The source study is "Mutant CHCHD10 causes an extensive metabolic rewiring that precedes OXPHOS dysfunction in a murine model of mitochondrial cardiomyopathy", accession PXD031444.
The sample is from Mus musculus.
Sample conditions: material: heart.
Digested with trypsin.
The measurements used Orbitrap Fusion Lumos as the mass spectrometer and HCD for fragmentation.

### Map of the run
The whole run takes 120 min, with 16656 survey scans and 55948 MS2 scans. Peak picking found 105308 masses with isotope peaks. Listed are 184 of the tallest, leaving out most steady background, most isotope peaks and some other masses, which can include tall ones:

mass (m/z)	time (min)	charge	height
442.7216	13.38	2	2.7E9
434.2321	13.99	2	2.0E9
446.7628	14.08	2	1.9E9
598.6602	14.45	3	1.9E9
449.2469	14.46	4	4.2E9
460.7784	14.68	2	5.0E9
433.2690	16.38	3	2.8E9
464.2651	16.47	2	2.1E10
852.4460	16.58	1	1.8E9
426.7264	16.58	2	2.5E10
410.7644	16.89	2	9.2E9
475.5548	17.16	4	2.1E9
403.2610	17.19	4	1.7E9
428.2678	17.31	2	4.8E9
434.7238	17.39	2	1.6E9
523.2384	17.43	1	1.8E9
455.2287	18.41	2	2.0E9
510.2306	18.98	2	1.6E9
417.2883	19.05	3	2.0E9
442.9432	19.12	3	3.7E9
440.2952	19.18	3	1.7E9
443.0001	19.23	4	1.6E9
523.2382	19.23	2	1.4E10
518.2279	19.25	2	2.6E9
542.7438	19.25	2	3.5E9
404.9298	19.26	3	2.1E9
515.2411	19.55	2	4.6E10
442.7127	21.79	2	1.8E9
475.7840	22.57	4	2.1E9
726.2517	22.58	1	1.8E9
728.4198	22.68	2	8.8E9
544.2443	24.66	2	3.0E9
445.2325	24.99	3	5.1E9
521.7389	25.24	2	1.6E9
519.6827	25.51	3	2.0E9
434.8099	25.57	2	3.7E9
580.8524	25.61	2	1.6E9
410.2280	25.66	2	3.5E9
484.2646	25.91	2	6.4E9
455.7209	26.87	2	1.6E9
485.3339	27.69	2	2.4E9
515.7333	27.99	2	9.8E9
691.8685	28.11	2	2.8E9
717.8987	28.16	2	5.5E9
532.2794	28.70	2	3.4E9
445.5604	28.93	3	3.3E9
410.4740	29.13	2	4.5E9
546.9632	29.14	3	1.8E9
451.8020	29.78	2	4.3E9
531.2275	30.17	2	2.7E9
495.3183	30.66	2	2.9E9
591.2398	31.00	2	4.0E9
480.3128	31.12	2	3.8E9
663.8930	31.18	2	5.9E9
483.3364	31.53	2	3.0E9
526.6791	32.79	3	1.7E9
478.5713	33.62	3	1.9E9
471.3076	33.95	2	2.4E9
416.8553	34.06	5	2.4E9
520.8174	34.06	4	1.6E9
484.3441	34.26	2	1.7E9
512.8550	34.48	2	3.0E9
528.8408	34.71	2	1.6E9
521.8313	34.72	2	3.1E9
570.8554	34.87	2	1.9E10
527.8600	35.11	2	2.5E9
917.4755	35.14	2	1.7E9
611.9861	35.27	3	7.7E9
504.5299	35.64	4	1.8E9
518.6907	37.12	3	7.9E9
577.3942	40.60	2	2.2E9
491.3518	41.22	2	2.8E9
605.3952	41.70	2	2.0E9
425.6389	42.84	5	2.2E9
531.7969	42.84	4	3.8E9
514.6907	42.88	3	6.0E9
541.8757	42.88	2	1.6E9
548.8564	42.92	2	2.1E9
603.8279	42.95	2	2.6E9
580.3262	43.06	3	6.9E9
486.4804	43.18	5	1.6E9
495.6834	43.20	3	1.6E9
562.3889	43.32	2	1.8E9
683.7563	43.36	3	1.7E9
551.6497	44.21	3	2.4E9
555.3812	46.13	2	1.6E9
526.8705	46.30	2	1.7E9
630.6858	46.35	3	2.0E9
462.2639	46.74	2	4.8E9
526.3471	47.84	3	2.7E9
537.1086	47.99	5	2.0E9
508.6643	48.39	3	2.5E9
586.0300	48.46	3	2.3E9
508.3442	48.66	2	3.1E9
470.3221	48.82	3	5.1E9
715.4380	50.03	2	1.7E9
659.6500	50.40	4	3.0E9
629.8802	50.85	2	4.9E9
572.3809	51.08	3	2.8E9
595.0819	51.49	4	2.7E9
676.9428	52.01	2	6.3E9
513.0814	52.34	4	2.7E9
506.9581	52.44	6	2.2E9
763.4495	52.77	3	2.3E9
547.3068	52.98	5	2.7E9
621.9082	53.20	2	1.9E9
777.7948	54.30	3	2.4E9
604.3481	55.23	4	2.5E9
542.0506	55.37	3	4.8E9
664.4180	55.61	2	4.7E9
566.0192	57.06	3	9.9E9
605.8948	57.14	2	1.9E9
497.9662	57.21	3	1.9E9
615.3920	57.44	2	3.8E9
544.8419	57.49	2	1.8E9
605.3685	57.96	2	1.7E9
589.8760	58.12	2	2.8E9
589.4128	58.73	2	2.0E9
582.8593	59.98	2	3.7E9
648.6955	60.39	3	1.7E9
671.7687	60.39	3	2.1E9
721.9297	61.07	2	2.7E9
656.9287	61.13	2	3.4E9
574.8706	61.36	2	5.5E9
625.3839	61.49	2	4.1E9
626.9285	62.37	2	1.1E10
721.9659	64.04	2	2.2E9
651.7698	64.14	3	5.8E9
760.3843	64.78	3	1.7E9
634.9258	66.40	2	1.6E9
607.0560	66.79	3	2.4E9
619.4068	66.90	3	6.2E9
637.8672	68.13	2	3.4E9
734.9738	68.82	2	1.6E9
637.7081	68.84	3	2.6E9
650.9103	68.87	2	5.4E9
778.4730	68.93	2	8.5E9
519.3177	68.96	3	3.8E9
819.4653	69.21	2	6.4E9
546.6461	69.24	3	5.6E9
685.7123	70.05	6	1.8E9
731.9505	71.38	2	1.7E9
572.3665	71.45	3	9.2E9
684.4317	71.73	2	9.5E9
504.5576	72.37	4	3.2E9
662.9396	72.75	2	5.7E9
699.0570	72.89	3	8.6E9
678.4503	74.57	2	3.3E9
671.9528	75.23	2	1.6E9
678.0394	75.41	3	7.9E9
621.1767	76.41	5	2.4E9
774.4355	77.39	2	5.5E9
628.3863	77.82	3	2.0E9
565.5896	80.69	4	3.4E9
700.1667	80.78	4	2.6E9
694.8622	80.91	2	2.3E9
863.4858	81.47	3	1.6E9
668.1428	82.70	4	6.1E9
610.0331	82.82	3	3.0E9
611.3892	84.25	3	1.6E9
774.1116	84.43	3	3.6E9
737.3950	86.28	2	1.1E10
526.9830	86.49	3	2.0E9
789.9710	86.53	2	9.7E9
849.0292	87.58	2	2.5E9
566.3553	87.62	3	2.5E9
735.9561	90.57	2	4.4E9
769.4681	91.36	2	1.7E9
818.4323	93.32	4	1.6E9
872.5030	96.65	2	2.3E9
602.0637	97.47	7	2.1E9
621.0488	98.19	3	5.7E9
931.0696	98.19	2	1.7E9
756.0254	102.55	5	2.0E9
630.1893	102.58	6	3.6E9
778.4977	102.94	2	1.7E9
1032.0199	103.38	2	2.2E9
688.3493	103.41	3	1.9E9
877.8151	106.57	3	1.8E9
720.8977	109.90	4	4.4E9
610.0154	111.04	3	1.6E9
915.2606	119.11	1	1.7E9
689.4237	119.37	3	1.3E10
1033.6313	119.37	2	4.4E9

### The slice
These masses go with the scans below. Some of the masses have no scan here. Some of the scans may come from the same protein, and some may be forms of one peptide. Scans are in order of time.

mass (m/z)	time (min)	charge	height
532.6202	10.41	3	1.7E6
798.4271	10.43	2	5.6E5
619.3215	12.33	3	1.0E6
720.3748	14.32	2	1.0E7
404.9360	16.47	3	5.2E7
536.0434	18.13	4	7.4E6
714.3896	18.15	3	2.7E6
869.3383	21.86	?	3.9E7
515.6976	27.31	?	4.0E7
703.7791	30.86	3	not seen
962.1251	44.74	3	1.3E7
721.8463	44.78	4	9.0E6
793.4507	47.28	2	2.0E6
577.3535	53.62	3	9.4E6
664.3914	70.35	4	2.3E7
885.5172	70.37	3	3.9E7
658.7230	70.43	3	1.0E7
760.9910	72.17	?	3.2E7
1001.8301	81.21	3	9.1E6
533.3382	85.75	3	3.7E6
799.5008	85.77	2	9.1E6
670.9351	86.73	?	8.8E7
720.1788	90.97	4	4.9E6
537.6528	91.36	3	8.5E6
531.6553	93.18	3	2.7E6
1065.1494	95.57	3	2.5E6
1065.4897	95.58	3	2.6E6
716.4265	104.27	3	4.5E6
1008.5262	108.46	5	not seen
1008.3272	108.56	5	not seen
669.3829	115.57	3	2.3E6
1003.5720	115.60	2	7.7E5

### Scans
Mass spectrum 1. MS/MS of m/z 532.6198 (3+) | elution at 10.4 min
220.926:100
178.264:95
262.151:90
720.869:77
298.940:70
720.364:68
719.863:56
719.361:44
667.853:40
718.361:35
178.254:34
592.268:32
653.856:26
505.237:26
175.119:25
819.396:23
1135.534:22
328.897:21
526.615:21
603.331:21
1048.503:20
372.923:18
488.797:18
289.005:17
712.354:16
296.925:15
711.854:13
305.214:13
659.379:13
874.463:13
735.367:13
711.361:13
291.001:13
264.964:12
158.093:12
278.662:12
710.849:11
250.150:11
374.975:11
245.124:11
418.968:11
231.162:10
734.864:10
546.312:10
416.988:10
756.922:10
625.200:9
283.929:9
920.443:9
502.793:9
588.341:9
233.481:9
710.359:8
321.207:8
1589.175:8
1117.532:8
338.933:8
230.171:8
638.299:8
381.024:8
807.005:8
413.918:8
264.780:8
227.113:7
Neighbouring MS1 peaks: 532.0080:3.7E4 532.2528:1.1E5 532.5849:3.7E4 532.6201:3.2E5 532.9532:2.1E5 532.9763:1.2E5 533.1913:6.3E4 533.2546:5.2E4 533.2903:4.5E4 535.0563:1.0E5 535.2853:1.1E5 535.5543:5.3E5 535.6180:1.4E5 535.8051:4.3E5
Candidate: [TMTpro]-RSGATGGLSGGESR
Reliability: 99%
Alternative assignments: n/a
Fragment ions:
mz,ion
175.119,y1
262.151,y2
505.237,y5
592.268,y6
819.396,y9
920.443,y10
1048.503,y12
1135.534,y13
231.162,b1^2
502.793,b8^2
546.312,b9^2
603.331,b11^2
667.853,b12^2
158.093,y1-17
245.124,y2-17
1117.532,y13-18
588.341,b3-17
659.379,b4-17
874.463,b7-17
526.615,precursor-18^3
305.214,whole tag

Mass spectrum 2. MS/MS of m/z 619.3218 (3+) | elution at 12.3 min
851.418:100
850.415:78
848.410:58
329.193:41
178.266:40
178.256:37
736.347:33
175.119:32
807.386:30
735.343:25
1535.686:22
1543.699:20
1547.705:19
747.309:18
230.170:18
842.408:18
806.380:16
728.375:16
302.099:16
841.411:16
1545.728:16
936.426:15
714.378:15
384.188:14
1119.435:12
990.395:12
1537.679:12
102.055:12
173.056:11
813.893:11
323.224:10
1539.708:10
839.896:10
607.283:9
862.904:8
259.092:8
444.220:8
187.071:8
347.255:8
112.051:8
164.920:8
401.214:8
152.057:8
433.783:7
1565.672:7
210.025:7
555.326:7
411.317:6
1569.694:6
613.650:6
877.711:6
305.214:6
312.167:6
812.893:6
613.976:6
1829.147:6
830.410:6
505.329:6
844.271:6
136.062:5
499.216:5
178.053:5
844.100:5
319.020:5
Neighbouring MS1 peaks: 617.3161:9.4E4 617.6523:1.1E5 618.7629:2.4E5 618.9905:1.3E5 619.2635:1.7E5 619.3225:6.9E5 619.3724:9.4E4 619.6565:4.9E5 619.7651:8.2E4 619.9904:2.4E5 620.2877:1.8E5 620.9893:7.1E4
Candidate: [TMTpro]-K[TMTpro]ENEEGC[Carbamidomethyl]PER
Reliability: 90%
Alternative assignments: n/a
Fragment ions:
mz,ion
175.119,y1
401.214,y3
747.309,y6
990.395,y8
1119.435,y9
433.783,b2^2
555.326,b4^2
728.375,b7^2
384.188,y3-17
613.650,precursor-17^3
102.055,imm(E)
305.214,whole tag

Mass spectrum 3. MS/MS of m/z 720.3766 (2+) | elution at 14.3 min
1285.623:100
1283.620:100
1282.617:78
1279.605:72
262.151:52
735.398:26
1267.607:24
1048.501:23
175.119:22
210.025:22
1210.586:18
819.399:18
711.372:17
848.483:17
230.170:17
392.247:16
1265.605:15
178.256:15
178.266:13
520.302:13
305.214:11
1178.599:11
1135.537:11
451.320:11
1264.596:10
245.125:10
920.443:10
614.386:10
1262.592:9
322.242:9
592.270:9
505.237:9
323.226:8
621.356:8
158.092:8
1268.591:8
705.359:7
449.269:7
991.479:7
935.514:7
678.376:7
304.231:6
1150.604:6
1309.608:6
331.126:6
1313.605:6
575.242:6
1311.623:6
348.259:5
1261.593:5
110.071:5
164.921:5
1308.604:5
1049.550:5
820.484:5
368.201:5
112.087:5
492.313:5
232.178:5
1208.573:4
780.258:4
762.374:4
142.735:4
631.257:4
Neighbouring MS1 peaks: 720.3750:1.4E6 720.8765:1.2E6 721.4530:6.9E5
Against scan 1, this peptide measures about 156.10 Da lighter. Shared peaks include that scan's y1, y2, y5, y6, y9, y10 and y12.
Candidate: [TMTpro]-SGATGGLSGGESR
Reliability: 99%
Alternative assignments: n/a
Fragment ions:
mz,ion
175.119,y1
262.151,y2
505.237,y5
592.270,y6
705.359,y7
762.374,y8
819.399,y9
920.443,y10
991.479,y11
1048.501,y12
392.247,b1
449.269,b2
520.302,b3
621.356,b4
678.376,b5
735.398,b6
848.483,b7
935.514,b8
1049.550,b10
1178.599,b11
158.092,y1-17
245.125,y2-17
575.242,y6-17
492.313,a3
820.484,a7
1150.604,a11
711.372,precursor-18^2
331.126,internal SGGE
112.087,imm(R-17)
305.214,whole tag

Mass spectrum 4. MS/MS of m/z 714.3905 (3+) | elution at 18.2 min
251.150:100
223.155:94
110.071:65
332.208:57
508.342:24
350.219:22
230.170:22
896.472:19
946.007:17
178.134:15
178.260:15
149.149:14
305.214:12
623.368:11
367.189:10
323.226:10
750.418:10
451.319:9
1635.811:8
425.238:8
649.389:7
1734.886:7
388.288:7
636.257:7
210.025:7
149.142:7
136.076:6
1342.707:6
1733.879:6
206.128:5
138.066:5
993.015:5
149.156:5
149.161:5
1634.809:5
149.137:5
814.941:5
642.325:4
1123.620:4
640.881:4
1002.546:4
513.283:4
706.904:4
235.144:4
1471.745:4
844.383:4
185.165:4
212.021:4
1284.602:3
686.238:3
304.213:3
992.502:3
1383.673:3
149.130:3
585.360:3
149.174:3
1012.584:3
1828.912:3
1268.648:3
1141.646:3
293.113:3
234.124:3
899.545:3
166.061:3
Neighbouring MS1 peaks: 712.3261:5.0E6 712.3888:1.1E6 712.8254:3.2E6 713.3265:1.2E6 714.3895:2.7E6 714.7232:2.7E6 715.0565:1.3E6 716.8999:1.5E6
Candidate: HLVYESDQNK[TMTpro]DGK[TMTpro]
Reliability: 99%
Alternative assignments: n/a
Fragment ions:
mz,ion
451.319,y1
508.342,y2
623.368,y3
585.360,y5^2
649.389,y6^2
706.904,y7^2
750.418,y8^2
814.941,y9^2
896.472,y10^2
946.007,y11^2
1002.546,y12^2
251.150,b2
350.219,b3
513.283,b4
642.325,b5
844.383,b7
640.881,y6-17^2
332.208,b3-18
223.155,a2
293.113,internal YE
110.071,imm(H)
136.076,imm(Y)
305.214,whole tag

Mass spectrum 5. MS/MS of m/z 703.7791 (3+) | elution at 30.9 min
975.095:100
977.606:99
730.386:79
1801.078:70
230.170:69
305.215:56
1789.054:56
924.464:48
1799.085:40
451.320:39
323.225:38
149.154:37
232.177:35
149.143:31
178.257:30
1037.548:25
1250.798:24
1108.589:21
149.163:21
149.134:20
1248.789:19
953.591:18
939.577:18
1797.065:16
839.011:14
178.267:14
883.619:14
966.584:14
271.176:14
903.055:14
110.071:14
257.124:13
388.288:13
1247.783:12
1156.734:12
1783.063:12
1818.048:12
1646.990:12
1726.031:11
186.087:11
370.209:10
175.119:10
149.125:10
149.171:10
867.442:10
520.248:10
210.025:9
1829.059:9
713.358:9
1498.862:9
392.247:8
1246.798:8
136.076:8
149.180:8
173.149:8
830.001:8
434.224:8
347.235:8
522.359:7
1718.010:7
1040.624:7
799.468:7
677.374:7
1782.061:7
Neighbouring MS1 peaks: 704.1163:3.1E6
Candidate: [TMTpro]-SK[TMTpro]ESWK[TMTpro]K[TMTpro]
Reliability: 80%
Alternative assignments: n/a
Fragment ions:
mz,ion
451.320,y1
883.619,y2
1156.734,y4
392.247,b1
953.591,b3
1040.624,b4
830.001,b6^2
305.215,whole tag

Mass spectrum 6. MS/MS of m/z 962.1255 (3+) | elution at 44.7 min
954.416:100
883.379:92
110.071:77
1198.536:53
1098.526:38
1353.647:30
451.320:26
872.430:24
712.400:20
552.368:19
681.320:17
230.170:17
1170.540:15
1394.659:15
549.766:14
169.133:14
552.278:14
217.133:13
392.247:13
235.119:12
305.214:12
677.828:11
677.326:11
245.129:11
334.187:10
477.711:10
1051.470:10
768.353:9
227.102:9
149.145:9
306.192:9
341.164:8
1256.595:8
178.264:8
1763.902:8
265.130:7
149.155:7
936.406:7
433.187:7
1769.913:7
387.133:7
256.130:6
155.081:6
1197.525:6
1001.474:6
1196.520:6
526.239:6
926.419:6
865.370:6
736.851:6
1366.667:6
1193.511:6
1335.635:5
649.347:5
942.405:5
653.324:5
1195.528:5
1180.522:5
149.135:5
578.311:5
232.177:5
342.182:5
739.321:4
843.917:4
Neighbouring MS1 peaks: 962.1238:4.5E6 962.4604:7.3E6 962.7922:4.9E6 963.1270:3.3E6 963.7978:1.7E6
Candidate: [TMTpro]-SC[Carbamidomethyl]ESDAPFPVHPGTPEC[Carbamidomethyl]C[Carbamidomethyl]TK[TMTpro]
Reliability: 99%
Alternative assignments: n/a
Fragment ions:
mz,ion
451.320,y1
552.368,y2
712.400,y3
872.430,y4
1001.474,y5
1098.526,y6
549.766,y6^2
1256.595,y8
1353.647,y9
677.326,y9^2
843.917,y12^2
392.247,b1
552.278,b2
681.320,b3
768.353,b4
883.379,b5
954.416,b6
1051.470,b7
1198.536,b8
1394.659,b10
1335.635,y9-18
736.851,y10-18^2
865.370,b5-18
936.406,b6-18
1180.522,b8-18
653.324,a3
926.419,a6
1170.540,a8
1366.667,a10
155.081,internal PG
217.133,internal PF-28
227.102,internal PE
235.119,internal HP
245.129,internal PF
256.130,internal PGT
334.187,internal PVH
342.182,internal PFP
387.133,internal PEC[Carbamidomethyl]
578.311,internal PFPVH
110.071,imm(H)
305.214,whole tag
677.828,y9^2 iso1

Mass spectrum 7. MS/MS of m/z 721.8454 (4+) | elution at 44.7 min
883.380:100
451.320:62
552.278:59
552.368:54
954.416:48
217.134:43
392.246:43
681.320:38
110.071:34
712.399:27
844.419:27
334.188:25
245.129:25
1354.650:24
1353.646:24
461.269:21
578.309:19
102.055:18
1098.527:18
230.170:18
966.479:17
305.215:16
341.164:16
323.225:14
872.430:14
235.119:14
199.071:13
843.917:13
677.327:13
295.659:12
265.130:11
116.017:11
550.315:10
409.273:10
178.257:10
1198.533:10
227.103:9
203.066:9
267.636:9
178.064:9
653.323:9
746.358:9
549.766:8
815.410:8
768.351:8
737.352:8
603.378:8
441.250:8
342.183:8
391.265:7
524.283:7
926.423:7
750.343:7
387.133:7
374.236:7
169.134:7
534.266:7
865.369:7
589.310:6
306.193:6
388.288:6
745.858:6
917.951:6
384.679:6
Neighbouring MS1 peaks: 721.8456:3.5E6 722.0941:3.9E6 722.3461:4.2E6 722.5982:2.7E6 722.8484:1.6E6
Same neutral mass as scan 6, in a different charge state and at about the same time. Recurring here: that scan's y2, y3, y4, y6, y6^2, y9, y9^2 and y12^2.
Candidate: [TMTpro]-SC[Carbamidomethyl]ESDAPFPVHPGTPEC[Carbamidomethyl]C[Carbamidomethyl]TK[TMTpro]
Reliability: 99%
Alternative assignments: n/a
Fragment ions:
mz,ion
451.320,y1
552.368,y2
712.399,y3
872.430,y4
1098.527,y6
549.766,y6^2
1353.646,y9
677.327,y9^2
745.858,y10^2
843.917,y12^2
392.246,b1
552.278,b2
681.320,b3
768.351,b4
883.380,b5
954.416,b6
1198.533,b8
534.266,b2-18
750.343,b4-18
865.369,b5-18
524.283,a2
653.323,a3
926.423,a6
203.066,internal SD
217.134,internal PF-28
227.103,internal PE
235.119,internal HP
245.129,internal PF
334.188,internal PVH
342.183,internal PFP
387.133,internal PEC[Carbamidomethyl]
441.250,internal PFPV
578.309,internal PFPVH
589.310,internal PVHPGT
102.055,imm(E)
110.071,imm(H)
305.215,whole tag
746.358,y10^2 iso1
1354.650,y9 iso1

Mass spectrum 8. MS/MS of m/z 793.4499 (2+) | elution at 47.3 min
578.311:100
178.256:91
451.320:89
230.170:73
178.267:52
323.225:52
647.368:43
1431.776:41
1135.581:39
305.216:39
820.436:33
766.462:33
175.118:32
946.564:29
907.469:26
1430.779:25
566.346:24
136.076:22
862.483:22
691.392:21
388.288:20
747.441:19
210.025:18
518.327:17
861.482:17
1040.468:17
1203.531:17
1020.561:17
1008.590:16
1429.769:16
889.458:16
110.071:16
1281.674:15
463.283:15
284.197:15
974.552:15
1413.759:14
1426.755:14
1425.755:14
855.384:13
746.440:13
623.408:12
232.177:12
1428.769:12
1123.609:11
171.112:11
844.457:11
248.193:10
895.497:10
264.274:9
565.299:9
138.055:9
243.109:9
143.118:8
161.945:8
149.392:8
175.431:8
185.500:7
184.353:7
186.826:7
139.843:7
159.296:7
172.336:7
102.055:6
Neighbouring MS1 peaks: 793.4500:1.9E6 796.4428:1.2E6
Candidate: [TMTpro]-GTDLESLDK[TMTpro]
Reliability: 99%
Alternative assignments: n/a
Fragment ions:
mz,ion
451.320,y1
566.346,y2
766.462,y4
895.497,y5
1008.590,y6
1123.609,y7
463.283,b2
578.311,b3
691.392,b4
820.436,b5
907.469,b6
1020.561,b7
1135.581,b8
889.458,b6-18
102.055,imm(E)
305.216,whole tag

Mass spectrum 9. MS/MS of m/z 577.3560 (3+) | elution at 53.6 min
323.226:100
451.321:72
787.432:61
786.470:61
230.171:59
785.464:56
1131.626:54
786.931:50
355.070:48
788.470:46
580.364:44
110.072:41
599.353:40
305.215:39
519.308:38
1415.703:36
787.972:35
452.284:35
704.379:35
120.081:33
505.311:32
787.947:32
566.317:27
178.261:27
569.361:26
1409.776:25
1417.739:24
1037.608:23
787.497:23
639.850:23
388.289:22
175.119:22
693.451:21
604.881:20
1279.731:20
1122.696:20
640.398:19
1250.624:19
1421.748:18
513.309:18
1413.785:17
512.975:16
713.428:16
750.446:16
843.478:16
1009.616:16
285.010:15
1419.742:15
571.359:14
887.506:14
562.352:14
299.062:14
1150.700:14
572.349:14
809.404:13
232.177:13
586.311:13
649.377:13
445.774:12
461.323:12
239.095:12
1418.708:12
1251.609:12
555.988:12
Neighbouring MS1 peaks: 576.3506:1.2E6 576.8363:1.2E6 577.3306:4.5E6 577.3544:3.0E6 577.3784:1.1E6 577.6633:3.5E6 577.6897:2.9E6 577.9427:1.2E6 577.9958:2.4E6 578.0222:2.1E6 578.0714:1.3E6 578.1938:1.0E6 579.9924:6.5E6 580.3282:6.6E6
Candidate: [TMTpro]-RQLTSFIEK[TMTpro]
Reliability: 98%
Alternative assignments: n/a
Fragment ions:
mz,ion
451.321,y1
580.364,y2
693.451,y3
445.774,b5^2
1037.608,b6
519.308,b6^2
1150.700,b7
1279.731,b8
562.352,y2-18
572.349,b2-17
1009.616,a6
1122.696,a7
120.081,imm(F)
305.215,whole tag

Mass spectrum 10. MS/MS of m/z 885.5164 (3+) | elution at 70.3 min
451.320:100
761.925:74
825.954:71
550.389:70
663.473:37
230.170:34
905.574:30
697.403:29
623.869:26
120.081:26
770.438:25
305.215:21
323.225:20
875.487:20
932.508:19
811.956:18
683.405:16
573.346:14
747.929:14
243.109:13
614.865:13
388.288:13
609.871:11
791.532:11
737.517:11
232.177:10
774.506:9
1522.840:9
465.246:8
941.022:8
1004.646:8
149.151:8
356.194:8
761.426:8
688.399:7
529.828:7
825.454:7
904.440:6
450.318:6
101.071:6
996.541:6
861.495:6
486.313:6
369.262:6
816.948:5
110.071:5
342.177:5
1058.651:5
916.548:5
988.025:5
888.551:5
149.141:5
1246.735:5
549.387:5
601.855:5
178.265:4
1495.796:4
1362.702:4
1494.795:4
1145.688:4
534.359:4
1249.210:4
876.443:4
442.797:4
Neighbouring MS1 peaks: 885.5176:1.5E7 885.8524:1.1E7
Candidate: [TMTpro]-K[TMTpro]FSSSTFEQVNQLVK[TMTpro]
Reliability: 99%
Alternative assignments: n/a
Fragment ions:
mz,ion
451.320,y1
550.389,y2
663.473,y3
791.532,y4
905.574,y5
1004.646,y6
737.517,b1
369.262,b1^2
442.797,b2^2
486.313,b3^2
1058.651,b4
529.828,b4^2
1145.688,b5
573.346,b5^2
1246.735,b6
623.869,b6^2
697.403,b7^2
1522.840,b8
761.925,b8^2
825.954,b9^2
875.487,b10^2
932.508,b11^2
996.541,b12^2
774.506,y4-17
888.551,y5-17
614.865,b6-18^2
688.399,b7-18^2
816.948,b9-18^2
988.025,b12-17^2
243.109,internal NQ
342.177,internal QVN
356.194,internal NQL
101.071,imm(Q)
120.081,imm(F)
305.215,whole tag

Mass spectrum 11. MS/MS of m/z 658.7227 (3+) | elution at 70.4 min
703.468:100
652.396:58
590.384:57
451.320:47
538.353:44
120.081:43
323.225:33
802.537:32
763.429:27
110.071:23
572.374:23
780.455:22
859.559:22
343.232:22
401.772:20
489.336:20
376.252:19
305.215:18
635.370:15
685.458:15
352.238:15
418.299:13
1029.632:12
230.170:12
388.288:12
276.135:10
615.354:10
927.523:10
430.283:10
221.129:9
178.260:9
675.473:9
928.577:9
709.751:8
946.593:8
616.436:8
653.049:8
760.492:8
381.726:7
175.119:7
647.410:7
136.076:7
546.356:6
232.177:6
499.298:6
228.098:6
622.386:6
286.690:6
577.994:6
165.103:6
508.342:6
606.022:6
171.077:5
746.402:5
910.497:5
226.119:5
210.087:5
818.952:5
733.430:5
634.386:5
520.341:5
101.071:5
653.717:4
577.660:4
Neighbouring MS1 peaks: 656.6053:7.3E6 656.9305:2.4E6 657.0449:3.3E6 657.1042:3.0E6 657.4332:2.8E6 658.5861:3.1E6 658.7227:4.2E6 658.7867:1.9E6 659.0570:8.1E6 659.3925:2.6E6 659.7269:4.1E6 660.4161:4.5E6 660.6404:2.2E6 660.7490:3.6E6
Candidate: [TMTpro]-AITLVGSTFQNSK[TMTpro]
Reliability: 99%
Alternative assignments: n/a
Fragment ions:
mz,ion
451.320,y1
538.353,y2
652.396,y3
780.455,y4
927.523,y5
376.252,b1
489.336,b2
590.384,b3
703.468,b4
802.537,b5
859.559,b6
946.593,b7
520.341,y2-18
634.386,y3-18
635.370,y3-17
763.429,y4-17
381.726,y4-18^2
910.497,y5-17
572.374,b3-18
685.458,b4-18
928.577,b7-18
1029.632,b8-18
675.473,a4
653.049,precursor-17^3
276.135,internal FQ
101.071,imm(Q)
120.081,imm(F)
305.215,whole tag

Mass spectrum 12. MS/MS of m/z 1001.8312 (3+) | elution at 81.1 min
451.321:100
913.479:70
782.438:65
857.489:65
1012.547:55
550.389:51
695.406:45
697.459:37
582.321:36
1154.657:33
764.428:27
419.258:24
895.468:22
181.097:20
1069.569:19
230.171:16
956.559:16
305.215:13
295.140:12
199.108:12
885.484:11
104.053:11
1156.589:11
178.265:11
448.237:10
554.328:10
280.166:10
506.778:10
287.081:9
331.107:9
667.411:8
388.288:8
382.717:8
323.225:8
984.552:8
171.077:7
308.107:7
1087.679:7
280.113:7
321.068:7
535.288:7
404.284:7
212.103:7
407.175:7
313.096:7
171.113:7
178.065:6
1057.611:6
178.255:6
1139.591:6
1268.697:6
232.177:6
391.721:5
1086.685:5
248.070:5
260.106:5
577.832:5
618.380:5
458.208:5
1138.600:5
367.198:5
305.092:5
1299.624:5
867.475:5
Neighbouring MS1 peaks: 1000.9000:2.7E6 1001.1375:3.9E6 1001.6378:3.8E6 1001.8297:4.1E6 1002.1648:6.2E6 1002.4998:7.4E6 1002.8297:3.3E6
Candidate: [TMTpro]-NYLSMVGSC[Carbamidomethyl]C[Carbamidomethyl]TSANPTVC[Carbamidomethyl]FVK[TMTpro]
Reliability: 99%
Alternative assignments: n/a
Fragment ions:
mz,ion
451.321,y1
550.389,y2
697.459,y3
857.489,y4
956.559,y5
1057.611,y6
1154.657,y7
577.832,y7^2
1268.697,y8
419.258,b1
582.321,b2
695.406,b3
782.438,b4
913.479,b5
1012.547,b6
1069.569,b7
764.428,b4-18
895.468,b5-18
1138.600,b8-18
554.328,a2
667.411,a3
885.484,a5
984.552,a6
171.113,internal PT-28
181.097,internal PT-18
199.108,internal PT
212.103,internal NP
248.070,internal SC[Carbamidomethyl]
260.106,internal VC[Carbamidomethyl]
280.113,internal C[Carbamidomethyl]F-28
287.081,internal GSC[Carbamidomethyl]-18
305.092,internal GSC[Carbamidomethyl]
308.107,internal C[Carbamidomethyl]F
321.068,internal C[Carbamidomethyl]C[Carbamidomethyl]
407.175,internal VC[Carbamidomethyl]F
458.208,internal PTVC[Carbamidomethyl]
104.053,imm(M)
305.215,whole tag

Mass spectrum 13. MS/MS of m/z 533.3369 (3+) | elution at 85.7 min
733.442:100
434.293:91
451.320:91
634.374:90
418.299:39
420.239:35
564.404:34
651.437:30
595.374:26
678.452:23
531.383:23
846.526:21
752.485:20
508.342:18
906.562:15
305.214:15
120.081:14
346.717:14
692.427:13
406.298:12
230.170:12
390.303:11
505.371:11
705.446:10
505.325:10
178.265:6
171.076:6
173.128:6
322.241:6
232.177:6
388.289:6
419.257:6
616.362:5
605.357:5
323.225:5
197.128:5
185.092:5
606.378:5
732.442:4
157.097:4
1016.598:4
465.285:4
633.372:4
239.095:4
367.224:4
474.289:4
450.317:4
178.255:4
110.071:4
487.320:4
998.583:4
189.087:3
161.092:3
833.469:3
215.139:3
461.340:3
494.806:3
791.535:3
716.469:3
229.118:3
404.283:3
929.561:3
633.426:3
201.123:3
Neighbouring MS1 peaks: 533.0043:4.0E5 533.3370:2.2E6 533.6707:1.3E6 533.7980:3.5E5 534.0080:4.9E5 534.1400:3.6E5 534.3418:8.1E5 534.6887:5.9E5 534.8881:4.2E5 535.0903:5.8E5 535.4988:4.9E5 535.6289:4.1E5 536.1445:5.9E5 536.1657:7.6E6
Candidate: [TMTpro]-ISEVLTSLK[TMTpro]
Reliability: 90%
Alternative assignments: n/a
Fragment ions:
mz,ion
451.320,y1
564.404,y2
651.437,y3
752.485,y4
418.299,b1
634.374,b3
733.442,b4
846.526,b5
434.293,y1-17
633.426,y3-18
487.320,b2-18
616.362,b3-18
929.561,b6-18
1016.598,b7-18
390.303,a1
606.378,a3
705.446,a4
161.092,internal TS-28
171.076,internal TS-18
173.128,internal SL-28
189.087,internal TS
197.128,internal LT-18
201.123,internal SL
215.139,internal LT
229.118,internal EV
305.214,whole tag

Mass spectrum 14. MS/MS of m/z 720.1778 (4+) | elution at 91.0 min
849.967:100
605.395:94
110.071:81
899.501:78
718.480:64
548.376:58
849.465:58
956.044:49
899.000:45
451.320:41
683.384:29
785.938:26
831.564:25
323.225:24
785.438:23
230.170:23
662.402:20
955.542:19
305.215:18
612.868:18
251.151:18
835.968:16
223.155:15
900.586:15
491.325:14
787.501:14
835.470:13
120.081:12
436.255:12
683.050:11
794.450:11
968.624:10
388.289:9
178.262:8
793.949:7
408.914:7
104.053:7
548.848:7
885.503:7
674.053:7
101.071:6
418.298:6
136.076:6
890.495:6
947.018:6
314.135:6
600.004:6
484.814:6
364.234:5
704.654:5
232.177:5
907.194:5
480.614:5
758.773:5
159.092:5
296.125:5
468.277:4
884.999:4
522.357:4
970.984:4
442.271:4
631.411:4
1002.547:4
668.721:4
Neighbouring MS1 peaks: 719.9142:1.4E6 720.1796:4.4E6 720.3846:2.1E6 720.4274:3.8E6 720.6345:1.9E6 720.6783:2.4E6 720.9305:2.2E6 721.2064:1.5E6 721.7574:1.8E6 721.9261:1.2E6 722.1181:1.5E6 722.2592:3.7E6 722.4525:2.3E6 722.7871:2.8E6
Candidate: [TMTpro]-MIK[TMTpro]NEVDMQVLHLLGPK[TMTpro]
Reliability: 99%
Alternative assignments: n/a
Fragment ions:
mz,ion
451.320,y1
548.376,y2
605.395,y3
718.480,y4
831.564,y5
968.624,y6
484.814,y6^2
436.255,b1
491.325,b3^2
612.868,b5^2
662.402,b6^2
785.438,b8^2
849.465,b9^2
899.000,b10^2
955.542,b11^2
683.050,b12^3
223.155,internal LH-28
251.151,internal LH
364.234,internal LHL
101.071,imm(Q)
104.053,imm(M)
110.071,imm(H)
305.215,whole tag
785.938,b8^2 iso1
849.967,b9^2 iso1
899.501,b10^2 iso1

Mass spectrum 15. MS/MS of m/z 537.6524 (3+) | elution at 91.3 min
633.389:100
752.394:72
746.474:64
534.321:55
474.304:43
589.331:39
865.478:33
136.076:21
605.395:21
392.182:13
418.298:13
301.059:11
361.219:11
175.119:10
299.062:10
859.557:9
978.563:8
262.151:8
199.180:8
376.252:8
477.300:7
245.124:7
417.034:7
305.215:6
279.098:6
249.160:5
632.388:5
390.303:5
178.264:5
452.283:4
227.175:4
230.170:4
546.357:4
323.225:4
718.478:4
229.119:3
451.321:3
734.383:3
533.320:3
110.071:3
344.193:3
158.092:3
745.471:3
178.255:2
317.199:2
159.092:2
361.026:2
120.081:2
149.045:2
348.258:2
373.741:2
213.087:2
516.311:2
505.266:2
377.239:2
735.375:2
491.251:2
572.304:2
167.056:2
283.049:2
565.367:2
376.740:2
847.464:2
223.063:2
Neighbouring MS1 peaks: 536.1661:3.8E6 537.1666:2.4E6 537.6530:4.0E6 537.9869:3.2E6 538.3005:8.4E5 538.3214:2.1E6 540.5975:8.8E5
Candidate: [TMTpro]-ATGVLLYDLVSR
Reliability: 99%
Alternative assignments: n/a
Fragment ions:
mz,ion
175.119,y1
262.151,y2
361.219,y3
474.304,y4
589.331,y5
752.394,y6
865.478,y7
978.563,y8
376.252,b1
477.300,b2
534.321,b3
633.389,b4
746.474,b5
859.557,b6
158.092,y1-17
245.124,y2-17
344.193,y3-17
572.304,y5-17
734.383,y6-18
735.375,y6-17
847.464,y7-18
516.311,b3-18
348.258,a1
605.395,a4
718.478,a5
199.180,internal LL-28
227.175,internal LL
229.119,internal DL
279.098,internal YD
392.182,internal LYD
491.251,internal YDLV
505.266,internal LLYD
136.076,imm(Y)
305.215,whole tag

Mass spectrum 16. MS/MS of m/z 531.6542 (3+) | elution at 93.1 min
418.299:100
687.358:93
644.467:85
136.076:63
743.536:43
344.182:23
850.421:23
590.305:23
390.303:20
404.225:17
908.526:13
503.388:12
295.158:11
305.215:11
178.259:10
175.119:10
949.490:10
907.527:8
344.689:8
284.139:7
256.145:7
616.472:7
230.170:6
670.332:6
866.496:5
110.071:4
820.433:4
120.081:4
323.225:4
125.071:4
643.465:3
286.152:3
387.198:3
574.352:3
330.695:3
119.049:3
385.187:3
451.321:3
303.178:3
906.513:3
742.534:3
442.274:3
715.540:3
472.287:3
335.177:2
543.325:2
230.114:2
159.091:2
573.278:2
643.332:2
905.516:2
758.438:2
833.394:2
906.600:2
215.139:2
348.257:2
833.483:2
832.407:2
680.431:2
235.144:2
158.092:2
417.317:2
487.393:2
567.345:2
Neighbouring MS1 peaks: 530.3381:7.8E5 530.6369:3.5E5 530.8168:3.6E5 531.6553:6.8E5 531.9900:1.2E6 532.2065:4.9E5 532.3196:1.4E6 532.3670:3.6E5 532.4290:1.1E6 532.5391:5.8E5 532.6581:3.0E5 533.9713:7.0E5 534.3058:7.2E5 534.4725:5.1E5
Candidate: [TMTpro]-LLIVYPWTQR
Reliability: 99%
Alternative assignments: n/a
Fragment ions:
mz,ion
175.119,y1
303.178,y2
404.225,y3
590.305,y4
687.358,y5
344.182,y5^2
850.421,y6
949.490,y7
418.299,b1
644.467,b3
743.536,b4
906.600,b5
158.092,y1-17
286.152,y2-17
387.198,y3-17
573.278,y4-17
670.332,y5-17
335.177,y5-18^2
832.407,y6-18
833.394,y6-17
390.303,a1
503.388,a2
616.472,a3
715.540,a4
230.114,internal TQ
256.145,internal PW-28
284.139,internal PW
385.187,internal PWT
136.076,imm(Y)
159.091,imm(W)
305.215,whole tag

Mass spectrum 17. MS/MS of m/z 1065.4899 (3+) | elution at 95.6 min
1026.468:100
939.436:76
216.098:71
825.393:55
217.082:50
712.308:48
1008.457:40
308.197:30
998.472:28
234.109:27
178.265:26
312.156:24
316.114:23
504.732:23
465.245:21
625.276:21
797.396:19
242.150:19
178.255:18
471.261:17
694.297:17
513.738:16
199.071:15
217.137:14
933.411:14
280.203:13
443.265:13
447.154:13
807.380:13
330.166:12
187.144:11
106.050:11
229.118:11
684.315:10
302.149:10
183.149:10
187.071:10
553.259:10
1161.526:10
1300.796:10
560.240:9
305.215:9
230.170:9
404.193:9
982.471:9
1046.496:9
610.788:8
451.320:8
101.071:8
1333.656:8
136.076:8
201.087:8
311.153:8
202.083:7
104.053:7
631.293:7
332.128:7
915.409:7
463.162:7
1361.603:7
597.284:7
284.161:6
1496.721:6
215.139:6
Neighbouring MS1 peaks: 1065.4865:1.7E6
Candidate: [TMTpro]-C[Carbamidomethyl]C[Carbamidomethyl]SINSPPLYC[Carbamidomethyl]SSQIDAEMIDTLQS selected as M+1
Reliability: 90%
Alternative assignments: n/a
Fragment ions:
mz,ion
106.050,y1
234.109,y2
465.245,b1
625.276,b2
712.308,b3
825.393,b4
939.436,b5
1026.468,b6
1333.656,b9
1496.721,b10
216.098,y2-18
217.082,y2-17
330.166,y3-17
694.297,b3-18
1008.457,b6-18
597.284,a2
684.315,a3
797.396,a4
998.472,a6
187.071,internal DA
187.144,internal TL-28
201.087,internal AE
202.083,internal NS
215.139,internal TL
229.118,internal ID
242.150,internal QI
308.197,internal PPL
316.114,internal DAE
332.128,internal AEM
447.154,internal DAEM
463.162,internal C[Carbamidomethyl]SSQ
471.261,internal PPLY
631.293,internal PPLYC[Carbamidomethyl]
101.071,imm(Q)
104.053,imm(M)
136.076,imm(Y)
305.215,whole tag

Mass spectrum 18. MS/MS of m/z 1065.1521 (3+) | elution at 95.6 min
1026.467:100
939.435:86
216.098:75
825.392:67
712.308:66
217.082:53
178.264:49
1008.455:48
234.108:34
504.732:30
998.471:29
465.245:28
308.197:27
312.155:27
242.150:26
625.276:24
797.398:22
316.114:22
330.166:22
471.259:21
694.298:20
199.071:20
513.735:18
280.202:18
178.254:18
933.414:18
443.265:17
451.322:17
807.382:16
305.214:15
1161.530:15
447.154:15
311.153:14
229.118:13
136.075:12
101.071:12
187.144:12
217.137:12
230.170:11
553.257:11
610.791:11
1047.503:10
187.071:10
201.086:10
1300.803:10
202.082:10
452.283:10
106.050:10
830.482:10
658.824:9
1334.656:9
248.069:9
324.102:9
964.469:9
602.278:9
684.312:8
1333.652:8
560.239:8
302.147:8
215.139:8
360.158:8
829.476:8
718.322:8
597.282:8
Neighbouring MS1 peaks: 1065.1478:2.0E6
Candidate: [TMTpro]-C[Carbamidomethyl]C[Carbamidomethyl]SINSPPLYC[Carbamidomethyl]SSQIDAEMIDTLQS
Reliability: 90%
Alternative assignments: n/a
Fragment ions:
mz,ion
106.050,y1
234.108,y2
465.245,b1
625.276,b2
712.308,b3
825.392,b4
939.435,b5
1026.467,b6
1333.652,b9
216.098,y2-18
217.082,y2-17
330.166,y3-17
694.298,b3-18
1008.455,b6-18
597.282,a2
684.312,a3
797.398,a4
998.471,a6
187.071,internal DA
187.144,internal TL-28
201.086,internal AE
202.082,internal NS
215.139,internal TL
229.118,internal ID
242.150,internal QI
248.069,internal C[Carbamidomethyl]S
308.197,internal PPL
316.114,internal DAE
324.102,internal YC[Carbamidomethyl]
360.158,internal MID
447.154,internal DAEM
471.259,internal PPLY
718.322,internal PPLYC[Carbamidomethyl]S
101.071,imm(Q)
136.075,imm(Y)
305.214,whole tag
1334.656,b9 iso1

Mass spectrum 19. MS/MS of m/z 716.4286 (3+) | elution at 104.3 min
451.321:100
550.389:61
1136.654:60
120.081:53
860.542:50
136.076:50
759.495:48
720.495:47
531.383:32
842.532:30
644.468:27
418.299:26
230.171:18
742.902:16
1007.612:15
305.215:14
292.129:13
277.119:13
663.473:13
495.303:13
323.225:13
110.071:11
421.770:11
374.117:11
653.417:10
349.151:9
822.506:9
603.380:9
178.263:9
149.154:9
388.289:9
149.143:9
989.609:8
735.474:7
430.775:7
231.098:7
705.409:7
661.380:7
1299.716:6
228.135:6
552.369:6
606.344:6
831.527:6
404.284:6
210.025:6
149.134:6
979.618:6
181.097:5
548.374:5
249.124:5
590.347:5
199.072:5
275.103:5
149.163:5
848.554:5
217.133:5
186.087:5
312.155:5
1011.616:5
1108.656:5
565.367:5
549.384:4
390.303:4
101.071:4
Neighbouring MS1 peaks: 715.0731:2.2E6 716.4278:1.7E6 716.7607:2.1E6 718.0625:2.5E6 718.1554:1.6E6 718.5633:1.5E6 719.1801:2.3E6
Candidate: [TMTpro]-LLLDTFEYQGLVK[TMTpro]
Reliability: 99%
Alternative assignments: n/a
Fragment ions:
mz,ion
451.321,y1
550.389,y2
663.473,y3
720.495,y4
848.554,y5
1011.616,y6
418.299,b1
531.383,b2
644.468,b3
759.495,b4
860.542,b5
1007.612,b6
1136.654,b7
1299.716,b8
831.527,y5-17
842.532,b5-18
989.609,b6-18
390.303,a1
979.618,a6
1108.656,a7
186.087,internal QG
249.124,internal TF
277.119,internal FE
292.129,internal YQ
349.151,internal YQG
101.071,imm(Q)
120.081,imm(F)
136.076,imm(Y)
305.215,whole tag

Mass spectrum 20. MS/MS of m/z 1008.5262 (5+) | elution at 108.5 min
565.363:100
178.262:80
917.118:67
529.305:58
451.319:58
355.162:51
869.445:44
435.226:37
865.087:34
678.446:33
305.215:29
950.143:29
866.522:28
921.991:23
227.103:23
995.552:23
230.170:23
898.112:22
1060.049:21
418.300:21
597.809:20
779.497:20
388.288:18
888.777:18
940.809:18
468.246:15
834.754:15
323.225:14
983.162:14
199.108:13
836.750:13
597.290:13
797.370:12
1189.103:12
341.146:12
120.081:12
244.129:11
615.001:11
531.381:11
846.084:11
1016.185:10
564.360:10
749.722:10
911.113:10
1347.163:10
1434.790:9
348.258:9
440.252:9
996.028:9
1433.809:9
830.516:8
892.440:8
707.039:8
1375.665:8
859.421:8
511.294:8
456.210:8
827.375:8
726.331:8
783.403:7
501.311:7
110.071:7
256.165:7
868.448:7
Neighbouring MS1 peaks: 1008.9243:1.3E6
Candidate: [TMTpro]-SHPQDPIDTK[TMTpro]DFEQEC[Carbamidomethyl]GVGVVVTPEQIEEAVESTINK[TMTpro] selected as M+1
Reliability: 50%
Alternative assignments: [TMTpro]-SHPQDPIDTK[TMTpro]DFEQ[Deamidated]EC[Carbamidomethyl]GVGVVVTPEQIEEAVESTINK[TMTpro] - 45%
Either deamidation, or the instrument picked a heavier isotope.
Fragment ions for the first candidate:
mz,ion
451.319,y1
565.363,y2
678.446,y3
779.497,y4
866.522,y5
529.305,b2
869.445,b5
435.226,b5^2
597.809,b8^2
921.991,b11^2
615.001,b11^3
1060.049,b13^2
707.039,b13^3
749.722,b14^3
846.084,b16^3
865.087,b17^3
898.112,b18^3
917.118,b19^3
950.143,b20^3
983.162,b21^3
1016.185,b22^3
511.294,b2-18
501.311,a2
199.108,internal TP
227.103,internal PE
256.165,internal VGV
341.146,internal PQD
355.162,internal PEQ
456.210,internal TPEQ
468.246,internal PEQI
597.290,internal PEQIE
726.331,internal PEQIEE
110.071,imm(H)
120.081,imm(F)
305.215,whole tag

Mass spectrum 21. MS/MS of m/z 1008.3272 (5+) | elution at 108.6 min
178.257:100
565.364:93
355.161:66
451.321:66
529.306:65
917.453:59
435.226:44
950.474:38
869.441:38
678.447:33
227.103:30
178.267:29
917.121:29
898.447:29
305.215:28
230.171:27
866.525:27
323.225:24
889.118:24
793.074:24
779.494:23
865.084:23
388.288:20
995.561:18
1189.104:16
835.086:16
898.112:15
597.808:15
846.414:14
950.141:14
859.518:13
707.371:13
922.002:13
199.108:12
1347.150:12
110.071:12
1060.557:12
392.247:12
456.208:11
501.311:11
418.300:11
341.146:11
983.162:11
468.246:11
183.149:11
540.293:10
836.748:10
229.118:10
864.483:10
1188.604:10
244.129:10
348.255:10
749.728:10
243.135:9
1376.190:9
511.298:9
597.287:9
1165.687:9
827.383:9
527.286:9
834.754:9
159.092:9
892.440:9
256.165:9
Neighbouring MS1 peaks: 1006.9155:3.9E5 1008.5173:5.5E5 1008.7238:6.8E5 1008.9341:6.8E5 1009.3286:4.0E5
Candidate: [TMTpro]-SHPQDPIDTK[TMTpro]DFEQEC[Carbamidomethyl]GVGVVVTPEQIEEAVESTINK[TMTpro]
Reliability: 99%
Alternative assignments: n/a
Fragment ions:
mz,ion
451.321,y1
565.364,y2
678.447,y3
779.494,y4
866.525,y5
995.561,y6
1165.687,y8
392.247,b1
529.306,b2
869.441,b5
435.226,b5^2
540.293,b7^2
597.808,b8^2
864.483,b10^2
922.002,b11^2
749.728,b14^3
1188.604,b15^2
865.084,b17^3
898.112,b18^3
917.121,b19^3
950.141,b20^3
983.162,b21^3
511.298,b2-18
501.311,a2
199.108,internal TP
227.103,internal PE
229.118,internal ID
243.135,internal IE
256.165,internal VGV
341.146,internal PQD
355.161,internal PEQ
456.208,internal TPEQ
468.246,internal PEQI
597.287,internal PEQIE
859.518,internal PIDTK[TMTpro]
110.071,imm(H)
305.215,whole tag
898.447,b18^3 iso1
917.453,b19^3 iso1
950.474,b20^3 iso1
1189.104,b15^2 iso1

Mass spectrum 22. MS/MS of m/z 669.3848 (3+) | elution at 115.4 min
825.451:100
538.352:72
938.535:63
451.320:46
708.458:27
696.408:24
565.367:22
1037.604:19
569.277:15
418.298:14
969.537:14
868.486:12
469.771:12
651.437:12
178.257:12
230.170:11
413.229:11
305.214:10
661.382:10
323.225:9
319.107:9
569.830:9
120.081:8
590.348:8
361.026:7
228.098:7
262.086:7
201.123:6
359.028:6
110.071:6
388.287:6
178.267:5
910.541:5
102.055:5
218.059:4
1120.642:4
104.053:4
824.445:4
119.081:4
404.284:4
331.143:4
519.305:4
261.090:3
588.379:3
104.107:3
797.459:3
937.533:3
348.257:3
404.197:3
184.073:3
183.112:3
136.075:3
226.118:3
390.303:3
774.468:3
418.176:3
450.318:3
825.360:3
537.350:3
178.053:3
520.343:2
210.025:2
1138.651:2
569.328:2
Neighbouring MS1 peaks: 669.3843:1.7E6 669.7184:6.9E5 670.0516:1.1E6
Candidate: [TMTpro]-LFMELVTC[Carbamidomethyl]GLSK[TMTpro]
Reliability: 99%
Alternative assignments: n/a
Fragment ions:
mz,ion
451.320,y1
538.352,y2
651.437,y3
708.458,y4
868.486,y5
969.537,y6
418.298,b1
565.367,b2
696.408,b3
825.451,b4
938.535,b5
1037.604,b6
1138.651,b7
520.343,y2-18
1120.642,b7-18
390.303,a1
797.459,a4
910.541,a5
183.112,internal VT-18
201.123,internal VT
218.059,internal C[Carbamidomethyl]G
261.090,internal ME
262.086,internal TC[Carbamidomethyl]
319.107,internal TC[Carbamidomethyl]G
331.143,internal C[Carbamidomethyl]GL
418.176,internal VTC[Carbamidomethyl]G
102.055,imm(E)
104.053,imm(M)
120.081,imm(F)
305.214,whole tag

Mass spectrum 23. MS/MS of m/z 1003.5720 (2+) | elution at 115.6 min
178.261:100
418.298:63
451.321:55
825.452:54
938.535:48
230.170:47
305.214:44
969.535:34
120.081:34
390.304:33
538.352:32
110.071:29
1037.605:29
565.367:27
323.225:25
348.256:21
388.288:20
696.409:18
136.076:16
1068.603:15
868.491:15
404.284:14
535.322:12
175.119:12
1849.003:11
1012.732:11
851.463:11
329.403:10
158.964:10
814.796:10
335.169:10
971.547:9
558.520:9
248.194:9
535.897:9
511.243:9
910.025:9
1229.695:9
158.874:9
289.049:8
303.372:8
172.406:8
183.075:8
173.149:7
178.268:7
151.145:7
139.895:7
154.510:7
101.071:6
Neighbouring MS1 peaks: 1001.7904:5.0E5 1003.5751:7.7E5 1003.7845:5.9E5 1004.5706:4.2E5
The same neutral mass as scan 22, at another charge and at about the same time. Recurring here: scan 22's b3, b4, b5, b6, y1, y2, y5 and y6.
Candidate: [TMTpro]-LFMELVTC[Carbamidomethyl]GLSK[TMTpro]
Reliability: 99%
Alternative assignments: n/a
Fragment ions:
mz,ion
451.321,y1
538.352,y2
868.491,y5
969.535,y6
1068.603,y7
418.298,b1
565.367,b2
696.409,b3
825.452,b4
938.535,b5
1037.605,b6
851.463,y5-17
390.304,a1
120.081,imm(F)
305.214,whole tag

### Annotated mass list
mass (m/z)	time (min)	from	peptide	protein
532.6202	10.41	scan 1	[TMTpro]-RSGATGGLSGGESR	Cenpv
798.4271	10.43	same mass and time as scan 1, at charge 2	[TMTpro]-RSGATGGLSGGESR	Cenpv
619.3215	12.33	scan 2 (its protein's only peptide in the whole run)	[TMTpro]-K[TMTpro]ENEEGC[Carbamidomethyl]PER	Htatsf1 (rests on one peptide)
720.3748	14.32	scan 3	[TMTpro]-SGATGGLSGGESR	Cenpv
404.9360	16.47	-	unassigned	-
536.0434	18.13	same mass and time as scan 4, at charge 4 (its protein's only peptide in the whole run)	HLVYESDQNK[TMTpro]DGK[TMTpro]	Calu (rests on one peptide)
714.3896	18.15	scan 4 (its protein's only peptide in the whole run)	HLVYESDQNK[TMTpro]DGK[TMTpro]	Calu (rests on one peptide)
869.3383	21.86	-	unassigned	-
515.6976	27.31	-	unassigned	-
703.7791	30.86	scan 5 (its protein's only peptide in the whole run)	[TMTpro]-SK[TMTpro]ESWK[TMTpro]K[TMTpro] (uncertain)	Asph (or a close relative), if the peptide is right (rests on one peptide)
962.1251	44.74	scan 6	[TMTpro]-SC[Carbamidomethyl]ESDAPFPVHPGTPEC[Carbamidomethyl]C[Carbamidomethyl]TK[TMTpro]	Gc
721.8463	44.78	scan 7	[TMTpro]-SC[Carbamidomethyl]ESDAPFPVHPGTPEC[Carbamidomethyl]C[Carbamidomethyl]TK[TMTpro]	Gc
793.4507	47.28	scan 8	[TMTpro]-GTDLESLDK[TMTpro]	Yme1l1
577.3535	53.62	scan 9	[TMTpro]-RQLTSFIEK[TMTpro]	Gc
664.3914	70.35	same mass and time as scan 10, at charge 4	[TMTpro]-K[TMTpro]FSSSTFEQVNQLVK[TMTpro]	Gc
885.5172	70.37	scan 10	[TMTpro]-K[TMTpro]FSSSTFEQVNQLVK[TMTpro]	Gc
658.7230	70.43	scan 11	[TMTpro]-AITLVGSTFQNSK[TMTpro]	Mylk3
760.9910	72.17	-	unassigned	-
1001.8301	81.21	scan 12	[TMTpro]-NYLSMVGSC[Carbamidomethyl]C[Carbamidomethyl]TSANPTVC[Carbamidomethyl]FVK[TMTpro]	Gc
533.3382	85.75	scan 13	[TMTpro]-ISEVLTSLK[TMTpro]	Mylk3
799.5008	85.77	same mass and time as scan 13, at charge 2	[TMTpro]-ISEVLTSLK[TMTpro]	Mylk3
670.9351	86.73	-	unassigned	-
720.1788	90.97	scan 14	[TMTpro]-MIK[TMTpro]NEVDMQVLHLLGPK[TMTpro]	Qars1
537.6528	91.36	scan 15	[TMTpro]-ATGVLLYDLVSR	Qars1
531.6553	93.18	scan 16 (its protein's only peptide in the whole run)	[TMTpro]-LLIVYPWTQR	Hbb-bh1 (or a close relative) (rests on one peptide)
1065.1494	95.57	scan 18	[TMTpro]-C[Carbamidomethyl]C[Carbamidomethyl]SINSPPLYC[Carbamidomethyl]SSQIDAEMIDTLQS	Gc
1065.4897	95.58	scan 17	[TMTpro]-C[Carbamidomethyl]C[Carbamidomethyl]SINSPPLYC[Carbamidomethyl]SSQIDAEMIDTLQS selected as M+1	Gc
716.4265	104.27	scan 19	[TMTpro]-LLLDTFEYQGLVK[TMTpro]	Cenpv
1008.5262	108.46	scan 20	[TMTpro]-SHPQDPIDTK[TMTpro]DFEQEC[Carbamidomethyl]GVGVVVTPEQIEEAVESTINK[TMTpro] selected as M+1 (uncertain)	Qars1
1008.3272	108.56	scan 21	[TMTpro]-SHPQDPIDTK[TMTpro]DFEQEC[Carbamidomethyl]GVGVVVTPEQIEEAVESTINK[TMTpro]	Qars1
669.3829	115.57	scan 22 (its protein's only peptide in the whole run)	[TMTpro]-LFMELVTC[Carbamidomethyl]GLSK[TMTpro]	Mrps31 (rests on one peptide)
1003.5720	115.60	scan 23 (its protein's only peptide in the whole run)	[TMTpro]-LFMELVTC[Carbamidomethyl]GLSK[TMTpro]	Mrps31 (rests on one peptide)

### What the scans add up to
- Scans 1, 3 and 19: 3 peptides of Centromere protein V (Cenpv, Q9CXS4). These scans cover residues 17-30 and 112-124 of its 252 residues.
- Scans 6, 7, 9, 10, 12, 17 and 18: 5 peptides of Vitamin D-binding protein (Gc, P21614). These scans cover residues 51-65, 95-114, 181-201, 394-402 and 452-476 of its 476 residues.
- Scans 11 and 13: 2 peptides of Myosin light chain kinase 3 (Mylk3, Q3UIZ8). These scans cover residues 127-139 and 271-279 of its 795 residues.
- Scans 14, 15, 20 and 21: 3 peptides of Glutamine--tRNA ligase (Qars1, Q8BML9). These scans cover residues 51-62, 96-132 and 164-180 of its 775 residues.